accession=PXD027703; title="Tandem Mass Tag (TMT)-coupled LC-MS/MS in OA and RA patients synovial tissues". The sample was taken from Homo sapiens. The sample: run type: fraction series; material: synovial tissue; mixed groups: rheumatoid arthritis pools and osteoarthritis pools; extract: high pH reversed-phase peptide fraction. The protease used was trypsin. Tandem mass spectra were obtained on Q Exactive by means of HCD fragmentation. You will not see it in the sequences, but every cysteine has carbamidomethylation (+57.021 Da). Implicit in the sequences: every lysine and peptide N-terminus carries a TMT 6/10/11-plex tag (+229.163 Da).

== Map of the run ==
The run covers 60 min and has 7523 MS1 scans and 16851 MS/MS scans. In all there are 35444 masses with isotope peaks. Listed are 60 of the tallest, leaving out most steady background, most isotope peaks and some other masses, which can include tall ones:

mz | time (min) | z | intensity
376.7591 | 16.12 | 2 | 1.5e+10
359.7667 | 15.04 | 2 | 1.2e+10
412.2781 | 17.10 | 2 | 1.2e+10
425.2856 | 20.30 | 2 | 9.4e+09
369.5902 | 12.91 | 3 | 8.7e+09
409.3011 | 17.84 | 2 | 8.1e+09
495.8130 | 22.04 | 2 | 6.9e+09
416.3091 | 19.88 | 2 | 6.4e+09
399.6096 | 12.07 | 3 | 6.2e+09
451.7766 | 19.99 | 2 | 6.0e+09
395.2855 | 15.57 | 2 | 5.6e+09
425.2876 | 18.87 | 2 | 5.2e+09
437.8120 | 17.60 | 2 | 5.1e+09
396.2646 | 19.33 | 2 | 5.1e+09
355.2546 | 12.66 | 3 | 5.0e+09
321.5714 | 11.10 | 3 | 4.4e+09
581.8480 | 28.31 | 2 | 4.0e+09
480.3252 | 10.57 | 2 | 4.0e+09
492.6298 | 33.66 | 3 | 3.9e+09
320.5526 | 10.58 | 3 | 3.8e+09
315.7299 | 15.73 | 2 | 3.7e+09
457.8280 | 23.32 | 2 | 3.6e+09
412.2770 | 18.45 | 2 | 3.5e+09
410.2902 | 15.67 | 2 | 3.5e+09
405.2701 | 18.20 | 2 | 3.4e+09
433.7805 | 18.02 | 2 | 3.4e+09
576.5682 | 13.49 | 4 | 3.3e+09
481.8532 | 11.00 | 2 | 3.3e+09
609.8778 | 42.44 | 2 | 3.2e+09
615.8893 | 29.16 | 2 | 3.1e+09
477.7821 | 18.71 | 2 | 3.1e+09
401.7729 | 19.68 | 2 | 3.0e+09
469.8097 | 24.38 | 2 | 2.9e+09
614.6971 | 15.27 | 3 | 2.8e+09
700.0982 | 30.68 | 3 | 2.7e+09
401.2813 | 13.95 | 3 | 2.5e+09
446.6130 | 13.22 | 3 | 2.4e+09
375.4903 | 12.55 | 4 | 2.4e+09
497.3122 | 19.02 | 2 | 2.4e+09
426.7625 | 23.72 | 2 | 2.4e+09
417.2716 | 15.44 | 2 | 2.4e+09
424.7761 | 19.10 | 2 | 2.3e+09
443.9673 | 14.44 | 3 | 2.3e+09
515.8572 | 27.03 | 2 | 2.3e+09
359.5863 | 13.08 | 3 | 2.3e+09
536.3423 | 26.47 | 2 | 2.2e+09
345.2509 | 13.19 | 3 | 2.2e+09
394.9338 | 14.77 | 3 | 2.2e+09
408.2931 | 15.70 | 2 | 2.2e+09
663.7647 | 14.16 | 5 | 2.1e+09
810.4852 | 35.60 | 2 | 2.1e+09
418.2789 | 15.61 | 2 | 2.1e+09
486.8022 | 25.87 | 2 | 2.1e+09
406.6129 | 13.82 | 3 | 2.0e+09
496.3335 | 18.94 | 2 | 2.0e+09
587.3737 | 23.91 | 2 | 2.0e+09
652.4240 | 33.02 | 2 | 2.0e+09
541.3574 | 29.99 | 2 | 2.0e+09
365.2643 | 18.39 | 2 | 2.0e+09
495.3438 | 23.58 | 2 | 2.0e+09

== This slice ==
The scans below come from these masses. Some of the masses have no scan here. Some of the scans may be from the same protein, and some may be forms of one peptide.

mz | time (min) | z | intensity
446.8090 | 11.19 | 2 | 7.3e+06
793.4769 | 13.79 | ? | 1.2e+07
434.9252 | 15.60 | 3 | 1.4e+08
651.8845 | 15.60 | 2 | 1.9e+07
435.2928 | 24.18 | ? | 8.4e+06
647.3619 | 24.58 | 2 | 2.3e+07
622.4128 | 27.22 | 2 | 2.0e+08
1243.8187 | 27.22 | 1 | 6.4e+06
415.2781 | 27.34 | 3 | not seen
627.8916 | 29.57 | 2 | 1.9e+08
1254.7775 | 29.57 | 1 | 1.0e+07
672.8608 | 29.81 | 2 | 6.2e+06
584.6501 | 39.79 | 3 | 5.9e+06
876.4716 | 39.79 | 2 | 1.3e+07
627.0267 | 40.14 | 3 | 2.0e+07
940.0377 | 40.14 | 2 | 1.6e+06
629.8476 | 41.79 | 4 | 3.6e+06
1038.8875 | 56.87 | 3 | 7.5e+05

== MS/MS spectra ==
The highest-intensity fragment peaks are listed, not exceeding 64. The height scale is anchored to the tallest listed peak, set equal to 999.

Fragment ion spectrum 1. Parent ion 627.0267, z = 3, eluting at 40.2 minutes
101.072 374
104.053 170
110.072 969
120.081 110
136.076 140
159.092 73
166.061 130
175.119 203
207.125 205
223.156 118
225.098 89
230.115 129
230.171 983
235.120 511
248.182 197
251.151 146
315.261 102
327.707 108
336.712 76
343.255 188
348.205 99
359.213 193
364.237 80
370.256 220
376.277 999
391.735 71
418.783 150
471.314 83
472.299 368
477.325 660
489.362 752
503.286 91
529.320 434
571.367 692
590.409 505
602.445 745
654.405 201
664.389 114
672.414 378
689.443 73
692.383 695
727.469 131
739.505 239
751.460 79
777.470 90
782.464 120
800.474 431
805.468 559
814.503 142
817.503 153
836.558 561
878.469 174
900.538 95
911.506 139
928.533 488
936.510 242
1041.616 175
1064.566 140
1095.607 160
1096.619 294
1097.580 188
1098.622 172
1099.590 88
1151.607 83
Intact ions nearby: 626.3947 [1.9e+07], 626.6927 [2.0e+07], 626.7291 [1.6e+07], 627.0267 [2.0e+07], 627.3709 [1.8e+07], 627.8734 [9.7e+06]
Annotation:
mz,ion
376.277,y1
477.325,y2
590.409,y3
727.469,y4
364.237,y4²⁺
814.503,y5
529.320,b3
692.383,b4
805.468,b5
936.510,b6
1064.566,b7
1151.607,b8
664.389,a4
777.470,a5
101.072,immonium Q
104.053,immonium M
110.072,immonium H
136.076,immonium Y
230.171,whole tag
First choice: GLEYIMQSHLTK at M+1 (confidence 98%)

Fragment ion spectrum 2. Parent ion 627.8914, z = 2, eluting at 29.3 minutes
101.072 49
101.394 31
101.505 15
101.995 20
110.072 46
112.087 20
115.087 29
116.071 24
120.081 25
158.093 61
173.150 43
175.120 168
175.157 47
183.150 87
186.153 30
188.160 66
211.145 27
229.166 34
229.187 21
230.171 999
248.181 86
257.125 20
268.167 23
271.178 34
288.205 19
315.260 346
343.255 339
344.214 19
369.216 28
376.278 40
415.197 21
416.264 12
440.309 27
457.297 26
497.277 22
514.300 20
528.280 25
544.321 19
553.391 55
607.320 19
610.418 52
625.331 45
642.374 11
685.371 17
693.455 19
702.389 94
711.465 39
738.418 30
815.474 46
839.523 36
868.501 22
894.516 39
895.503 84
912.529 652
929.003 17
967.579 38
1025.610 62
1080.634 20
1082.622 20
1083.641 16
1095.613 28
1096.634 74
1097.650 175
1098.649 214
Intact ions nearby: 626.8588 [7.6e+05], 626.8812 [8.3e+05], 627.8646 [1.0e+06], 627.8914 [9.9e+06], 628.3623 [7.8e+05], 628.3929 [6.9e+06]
Annotation:
mz,ion
175.120,y1
288.205,y2
416.264,y3
544.321,y4
702.389,y6
815.474,y7
912.529,y8
343.255,b1
440.309,b2
553.391,b3
610.418,b4
711.465,b5
839.523,b6
967.579,b7
158.093,y1-NH3
271.178,y2-NH3
685.371,y6-NH3
894.516,y8-H2O
895.503,y8-NH3
693.455,b5-H2O
315.260,a1
183.150,int PI-CO
211.145,int PI
257.125,int QQ
268.167,int PIG
369.216,int PIGT
415.197,int GTQQ
497.277,int PIGTQ
625.331,int PIGTQQ
101.072,immonium Q
112.087,immonium R-NH3
230.171,whole tag
First choice: LPIGTQQIR (confidence 99%)

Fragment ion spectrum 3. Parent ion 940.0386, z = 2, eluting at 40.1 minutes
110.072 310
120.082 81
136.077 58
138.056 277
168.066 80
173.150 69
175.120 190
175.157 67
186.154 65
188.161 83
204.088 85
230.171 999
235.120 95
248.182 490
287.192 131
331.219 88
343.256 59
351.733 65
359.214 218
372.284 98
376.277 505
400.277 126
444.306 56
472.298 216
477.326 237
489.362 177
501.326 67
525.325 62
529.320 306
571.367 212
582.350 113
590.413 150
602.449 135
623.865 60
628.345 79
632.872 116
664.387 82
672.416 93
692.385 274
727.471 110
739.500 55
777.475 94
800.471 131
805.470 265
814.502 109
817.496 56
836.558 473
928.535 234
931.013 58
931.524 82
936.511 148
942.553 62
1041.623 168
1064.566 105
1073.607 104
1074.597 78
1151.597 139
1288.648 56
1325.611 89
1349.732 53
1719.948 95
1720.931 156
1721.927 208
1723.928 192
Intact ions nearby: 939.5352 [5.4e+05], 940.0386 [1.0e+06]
Annotation:
mz,ion
376.277,y1
477.326,y2
590.413,y3
727.471,y4
814.502,y5
942.553,y6
1073.607,y7
287.192,b1
400.277,b2
529.320,b3
692.385,b4
805.470,b5
936.511,b6
1064.566,b7
1151.597,b8
1288.648,b9
372.284,a2
501.326,a3
664.387,a4
777.475,a5
931.013,p-NH3²⁺
110.072,immonium H
136.077,immonium Y
230.171,whole tag
First choice: GLEYIMQSHLTK at M+1 (confidence 99%)

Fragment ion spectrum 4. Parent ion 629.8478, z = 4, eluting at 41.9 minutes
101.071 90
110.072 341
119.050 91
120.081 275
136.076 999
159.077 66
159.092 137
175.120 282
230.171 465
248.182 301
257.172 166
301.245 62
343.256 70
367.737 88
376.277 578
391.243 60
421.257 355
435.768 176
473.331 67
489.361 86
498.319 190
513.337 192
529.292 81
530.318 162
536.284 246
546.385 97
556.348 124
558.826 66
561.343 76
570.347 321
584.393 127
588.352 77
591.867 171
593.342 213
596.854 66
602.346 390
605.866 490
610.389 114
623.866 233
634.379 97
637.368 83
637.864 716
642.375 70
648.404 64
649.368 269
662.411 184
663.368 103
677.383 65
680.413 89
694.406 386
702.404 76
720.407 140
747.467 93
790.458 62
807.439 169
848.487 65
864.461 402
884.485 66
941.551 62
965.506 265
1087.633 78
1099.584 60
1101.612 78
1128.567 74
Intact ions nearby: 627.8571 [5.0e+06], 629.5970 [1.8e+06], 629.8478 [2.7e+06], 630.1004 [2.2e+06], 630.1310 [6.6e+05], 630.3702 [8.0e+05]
Annotation:
mz,ion
175.120,y1
421.257,y3
536.284,y4
649.368,y5
720.407,y6
807.439,y7
864.461,y8
965.506,y9
1128.567,y10
367.737,b2²⁺
530.318,b5²⁺
558.826,b6²⁺
602.346,b7²⁺
637.864,b8²⁺
694.406,b9²⁺
593.342,b7-H2O²⁺
159.077,int SA
120.081,immonium F
136.076,immonium Y
230.171,whole tag
First choice: M[Oxidation]KPLDGSALYTGSALDFVR at M+1 (confidence 95%)

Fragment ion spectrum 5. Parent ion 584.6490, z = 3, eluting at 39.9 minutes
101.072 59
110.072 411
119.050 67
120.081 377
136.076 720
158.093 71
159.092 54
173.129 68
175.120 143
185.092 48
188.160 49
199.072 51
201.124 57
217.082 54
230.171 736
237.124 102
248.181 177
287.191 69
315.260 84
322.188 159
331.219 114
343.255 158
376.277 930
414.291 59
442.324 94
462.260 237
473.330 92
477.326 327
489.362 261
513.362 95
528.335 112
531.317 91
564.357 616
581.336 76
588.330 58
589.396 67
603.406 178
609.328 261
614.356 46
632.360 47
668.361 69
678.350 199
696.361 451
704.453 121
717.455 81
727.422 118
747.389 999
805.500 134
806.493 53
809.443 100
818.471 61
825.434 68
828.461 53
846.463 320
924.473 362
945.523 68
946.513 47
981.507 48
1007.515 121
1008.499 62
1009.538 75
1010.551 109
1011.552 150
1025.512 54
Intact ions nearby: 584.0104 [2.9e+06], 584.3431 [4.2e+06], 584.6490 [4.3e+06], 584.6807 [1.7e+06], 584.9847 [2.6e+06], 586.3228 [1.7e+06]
Annotation:
mz,ion
376.277,y1
477.326,y2
564.357,y3
727.422,y4
828.461,y5
331.219,b1
462.260,b2
609.328,b3
696.361,b4
809.443,b5
924.473,b6
1025.512,b7
678.350,b4-H2O
1007.515,b7-H2O
581.336,a3
668.361,a4
173.129,int SL-CO
199.072,int DT-H2O
201.124,int SL
217.082,int DT
120.081,immonium F
136.076,immonium Y
230.171,whole tag
First choice: TMFSLDTYSTK (confidence 99%)

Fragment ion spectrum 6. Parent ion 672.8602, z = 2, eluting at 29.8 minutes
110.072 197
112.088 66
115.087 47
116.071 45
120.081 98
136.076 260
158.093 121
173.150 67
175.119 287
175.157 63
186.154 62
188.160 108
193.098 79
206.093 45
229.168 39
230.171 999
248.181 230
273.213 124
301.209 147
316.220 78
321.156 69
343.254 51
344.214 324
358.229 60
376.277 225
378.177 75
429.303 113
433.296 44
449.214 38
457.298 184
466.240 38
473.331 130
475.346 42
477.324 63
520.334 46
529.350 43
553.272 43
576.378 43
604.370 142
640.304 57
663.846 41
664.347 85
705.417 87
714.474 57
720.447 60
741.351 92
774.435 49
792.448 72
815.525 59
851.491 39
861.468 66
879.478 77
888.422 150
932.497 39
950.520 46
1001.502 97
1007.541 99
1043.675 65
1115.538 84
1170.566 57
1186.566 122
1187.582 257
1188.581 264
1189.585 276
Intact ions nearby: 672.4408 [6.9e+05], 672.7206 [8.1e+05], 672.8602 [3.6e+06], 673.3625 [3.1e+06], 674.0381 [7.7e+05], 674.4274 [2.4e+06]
Annotation:
mz,ion
175.119,y1
466.240,y4
553.272,y5
640.304,y6
741.351,y7
888.422,y8
1001.502,y9
344.214,b1
457.298,b2
604.370,b3
705.417,b4
792.448,b5
879.478,b6
950.520,b7
1007.541,b8
158.093,y1-NH3
321.156,y2-NH3
378.177,y3-NH3
449.214,y4-NH3
774.435,b5-H2O
861.468,b6-H2O
932.497,b7-H2O
316.220,a1
429.303,a2
576.378,a3
663.846,p-H2O²⁺
664.347,p-NH3²⁺
112.088,immonium R-NH3
120.081,immonium F
136.076,immonium Y
230.171,whole tag
First choice: NLFTSSAGYR (confidence 99%)

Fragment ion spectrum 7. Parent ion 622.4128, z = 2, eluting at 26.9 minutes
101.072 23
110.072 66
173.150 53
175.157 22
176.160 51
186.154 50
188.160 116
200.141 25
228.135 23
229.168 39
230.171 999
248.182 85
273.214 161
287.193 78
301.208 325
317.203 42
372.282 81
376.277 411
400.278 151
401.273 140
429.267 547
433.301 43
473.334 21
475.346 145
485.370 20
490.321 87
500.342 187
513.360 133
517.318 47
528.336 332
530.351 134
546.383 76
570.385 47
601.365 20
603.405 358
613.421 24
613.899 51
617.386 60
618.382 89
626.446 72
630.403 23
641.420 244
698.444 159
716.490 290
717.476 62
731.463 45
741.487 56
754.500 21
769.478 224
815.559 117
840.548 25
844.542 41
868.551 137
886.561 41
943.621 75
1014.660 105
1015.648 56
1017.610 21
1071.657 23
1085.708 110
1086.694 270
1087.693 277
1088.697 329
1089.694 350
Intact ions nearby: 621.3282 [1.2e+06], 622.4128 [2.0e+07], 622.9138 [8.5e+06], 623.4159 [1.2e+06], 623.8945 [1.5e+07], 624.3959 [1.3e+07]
Annotation:
mz,ion
376.277,y1
475.346,y2
546.383,y3
603.405,y4
716.490,y5
815.559,y6
943.621,y7
301.208,b1
429.267,b2
528.336,b3
641.420,b4
698.444,b5
769.478,b6
868.551,b7
273.214,a1
401.273,a2
500.342,a3
741.487,a6
840.548,a7
613.899,p-NH3²⁺
200.141,int QV-CO
228.135,int QV
101.072,immonium Q
230.171,whole tag
First choice: AQVLGAVK (confidence 99%)

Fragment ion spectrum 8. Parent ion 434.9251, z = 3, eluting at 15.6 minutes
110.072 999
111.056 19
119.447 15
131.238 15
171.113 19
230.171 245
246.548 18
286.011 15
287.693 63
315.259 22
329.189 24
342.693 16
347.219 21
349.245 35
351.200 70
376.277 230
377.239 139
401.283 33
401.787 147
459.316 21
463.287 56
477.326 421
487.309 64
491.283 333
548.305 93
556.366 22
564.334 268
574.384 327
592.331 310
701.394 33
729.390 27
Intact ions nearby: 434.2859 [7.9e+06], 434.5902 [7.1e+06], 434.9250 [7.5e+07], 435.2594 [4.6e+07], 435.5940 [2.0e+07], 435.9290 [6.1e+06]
Annotation:
mz,ion
376.277,y1
477.326,y2
287.693,y3²⁺
377.239,b1
491.283,b2
592.331,b3
729.390,b4
459.316,y2-H2O
556.366,y3-H2O
347.219,y4-H2O²⁺
349.245,a1
463.287,a2
564.334,a3
701.394,a4
110.072,immonium H
230.171,whole tag
First choice: FNTHPTK (confidence 99%)

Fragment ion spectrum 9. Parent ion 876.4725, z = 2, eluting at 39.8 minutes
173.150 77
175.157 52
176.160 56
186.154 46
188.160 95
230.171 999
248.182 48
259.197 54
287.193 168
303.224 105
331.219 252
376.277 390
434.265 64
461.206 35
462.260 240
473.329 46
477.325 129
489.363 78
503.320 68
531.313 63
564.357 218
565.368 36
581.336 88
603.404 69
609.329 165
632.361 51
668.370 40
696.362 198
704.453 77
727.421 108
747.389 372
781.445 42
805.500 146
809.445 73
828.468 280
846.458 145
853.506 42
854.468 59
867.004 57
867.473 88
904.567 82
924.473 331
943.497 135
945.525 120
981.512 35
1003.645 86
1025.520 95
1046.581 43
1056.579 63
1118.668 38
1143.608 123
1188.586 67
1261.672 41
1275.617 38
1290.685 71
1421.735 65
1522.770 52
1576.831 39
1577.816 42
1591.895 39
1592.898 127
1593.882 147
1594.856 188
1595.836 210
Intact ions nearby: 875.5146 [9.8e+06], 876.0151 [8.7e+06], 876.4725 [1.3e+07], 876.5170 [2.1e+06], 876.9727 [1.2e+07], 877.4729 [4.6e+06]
The same neutral mass as scan 5, in a different charge state and at about the same time. Recurring here: that scan's b5, b6, b7, y1, y2, y3, y4 and y5.
Annotation:
mz,ion
376.277,y1
477.325,y2
564.357,y3
727.421,y4
828.468,y5
943.497,y6
1056.579,y7
1143.608,y8
1290.685,y9
1421.735,y10
331.219,b1
462.260,b2
609.329,b3
696.362,b4
809.445,b5
924.473,b6
1025.520,b7
1188.586,b8
1275.617,b9
303.224,a1
434.265,a2
581.336,a3
668.370,a4
867.473,p-H2O²⁺
230.171,whole tag
First choice: TMFSLDTYSTK (confidence 99%)
Likely co-fragmented peptide: GPFTDVVTTNLK/2 at m/z 875.51, with y2 489.363, b3 531.313, y3 603.404, b4 632.361, y4 704.453, b5 747.389, y5 805.500, b6 846.458, y6 904.567, b7 945.525, y7 1003.645, b8 1046.581, y8 1118.668, b10 1261.672

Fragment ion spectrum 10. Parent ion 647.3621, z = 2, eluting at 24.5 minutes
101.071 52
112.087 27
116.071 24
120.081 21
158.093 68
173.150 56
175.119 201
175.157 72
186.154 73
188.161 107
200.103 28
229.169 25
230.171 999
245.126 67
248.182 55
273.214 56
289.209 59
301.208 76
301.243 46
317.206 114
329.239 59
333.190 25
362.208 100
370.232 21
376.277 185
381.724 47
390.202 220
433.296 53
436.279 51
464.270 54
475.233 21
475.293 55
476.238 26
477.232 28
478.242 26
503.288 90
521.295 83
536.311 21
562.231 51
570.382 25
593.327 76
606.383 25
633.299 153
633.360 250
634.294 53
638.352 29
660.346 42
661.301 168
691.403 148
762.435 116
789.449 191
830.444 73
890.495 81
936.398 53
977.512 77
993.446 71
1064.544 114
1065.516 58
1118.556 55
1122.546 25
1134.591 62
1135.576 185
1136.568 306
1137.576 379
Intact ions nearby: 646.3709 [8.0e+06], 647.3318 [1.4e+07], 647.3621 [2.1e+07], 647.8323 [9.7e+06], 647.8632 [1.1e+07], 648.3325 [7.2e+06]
Annotation:
mz,ion
175.119,y1
333.190,y3
660.346,y7
830.444,y9
977.512,y10
317.206,b1
464.270,b2
521.295,b3
691.403,b5
762.435,b6
890.495,b7
158.093,y1-NH3
245.126,y2-NH3
503.288,b3-H2O
289.209,a1
436.279,a2
638.352,p-H2O²⁺
101.071,immonium Q
112.087,immonium R-NH3
120.081,immonium F
230.171,whole tag
First choice: SFGLGAQAASR (confidence 99%)

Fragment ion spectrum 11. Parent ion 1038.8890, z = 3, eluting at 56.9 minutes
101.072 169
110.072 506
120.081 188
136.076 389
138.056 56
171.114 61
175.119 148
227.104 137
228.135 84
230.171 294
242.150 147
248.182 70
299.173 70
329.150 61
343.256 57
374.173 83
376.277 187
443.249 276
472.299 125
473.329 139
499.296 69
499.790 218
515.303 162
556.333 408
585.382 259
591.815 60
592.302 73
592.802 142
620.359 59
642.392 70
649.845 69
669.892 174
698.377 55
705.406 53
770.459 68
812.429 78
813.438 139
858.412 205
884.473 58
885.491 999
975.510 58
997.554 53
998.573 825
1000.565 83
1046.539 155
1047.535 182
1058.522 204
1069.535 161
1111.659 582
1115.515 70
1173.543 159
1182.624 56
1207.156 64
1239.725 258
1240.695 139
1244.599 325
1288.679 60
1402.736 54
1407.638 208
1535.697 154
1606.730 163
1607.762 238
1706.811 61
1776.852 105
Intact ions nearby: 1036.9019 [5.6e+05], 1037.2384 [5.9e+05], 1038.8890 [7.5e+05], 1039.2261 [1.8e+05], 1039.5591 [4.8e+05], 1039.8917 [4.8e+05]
Annotation:
mz,ion
329.150,y2
858.412,y6
1058.522,y8
1173.543,y9
1244.599,y10
1407.638,y11
1535.697,y12
1606.730,y13
1776.852,y15
343.256,b1
472.299,b2
585.382,b3
642.392,b4
770.459,b5
885.491,b6
998.573,b7
1111.659,b8
1239.725,b9
1207.156,b20²⁺
171.114,int IG
227.104,int PE
228.135,int QV
242.150,int IQ
299.173,int IGQ
374.173,int PEF
101.072,immonium Q
120.081,immonium F
136.076,immonium Y
230.171,whole tag
First choice: LEIGQDLIQVAVAQYADTVRPEFYF (confidence 99%)

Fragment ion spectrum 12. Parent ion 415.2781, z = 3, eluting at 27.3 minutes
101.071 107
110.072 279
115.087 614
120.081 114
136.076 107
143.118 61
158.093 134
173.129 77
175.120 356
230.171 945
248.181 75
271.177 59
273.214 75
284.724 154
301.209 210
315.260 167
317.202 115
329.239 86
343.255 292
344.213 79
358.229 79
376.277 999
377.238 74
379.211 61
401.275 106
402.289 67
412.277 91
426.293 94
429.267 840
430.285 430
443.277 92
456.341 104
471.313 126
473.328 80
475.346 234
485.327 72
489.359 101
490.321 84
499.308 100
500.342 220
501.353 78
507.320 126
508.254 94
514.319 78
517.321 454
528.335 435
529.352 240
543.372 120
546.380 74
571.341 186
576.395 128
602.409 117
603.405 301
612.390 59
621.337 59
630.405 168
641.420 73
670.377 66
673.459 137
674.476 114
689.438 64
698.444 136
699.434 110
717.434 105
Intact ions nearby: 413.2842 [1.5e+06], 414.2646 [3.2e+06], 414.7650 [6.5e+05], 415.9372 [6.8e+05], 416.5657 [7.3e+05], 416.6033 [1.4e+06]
The same neutral mass as scan 7, at another charge and at about the same time. Shared peaks include that scan's b2, b3, b4, b5, y1, y2, y3 and y4.
Annotation:
mz,ion
376.277,y1
475.346,y2
546.380,y3
603.405,y4
301.209,b1
429.267,b2
528.335,b3
641.420,b4
698.444,b5
529.352,y3-NH3
273.214,a1
401.275,a2
500.342,a3
101.071,immonium Q
230.171,whole tag
First choice: AQVLGAVK (confidence 99%)

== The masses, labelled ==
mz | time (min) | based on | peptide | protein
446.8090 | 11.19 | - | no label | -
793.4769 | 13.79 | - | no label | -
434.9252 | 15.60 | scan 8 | FNTHPTK | COL6A3
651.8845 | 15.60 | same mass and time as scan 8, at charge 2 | FNTHPTK | COL6A3
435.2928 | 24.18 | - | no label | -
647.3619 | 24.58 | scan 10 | SFGLGAQAASR | COL6A3
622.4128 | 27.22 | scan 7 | AQVLGAVK | COL6A3
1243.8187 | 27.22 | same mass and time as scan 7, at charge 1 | AQVLGAVK | COL6A3
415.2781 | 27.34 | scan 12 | AQVLGAVK | COL6A3
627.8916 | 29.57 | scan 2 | LPIGTQQIR | COL6A3
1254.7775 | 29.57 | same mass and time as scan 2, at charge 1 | LPIGTQQIR | COL6A3
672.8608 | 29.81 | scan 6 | NLFTSSAGYR | COL6A3
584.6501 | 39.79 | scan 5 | TMFSLDTYSTK | COL6A3
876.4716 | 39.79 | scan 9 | TMFSLDTYSTK | COL6A3
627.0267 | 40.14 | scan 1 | GLEYIMQSHLTK at M+1 | COL6A3
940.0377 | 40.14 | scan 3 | GLEYIMQSHLTK at M+1 | COL6A3
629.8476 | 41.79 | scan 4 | M[Oxidation]KPLDGSALYTGSALDFVR at M+1 | COL6A3
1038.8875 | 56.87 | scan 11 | LEIGQDLIQVAVAQYADTVRPEFYF | COL6A3

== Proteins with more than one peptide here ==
- Scans 1, 2, 3, 4, 5, 6, 7, 8, 9, 10, 11 and 12: 9 peptides of Collagen alpha-3(VI) chain (COL6A3, P12111). These scans cover residues 121-132, 272-280, 292-310, 376-386, 475-505, 515-533 and 535-544 of its 3177 residues.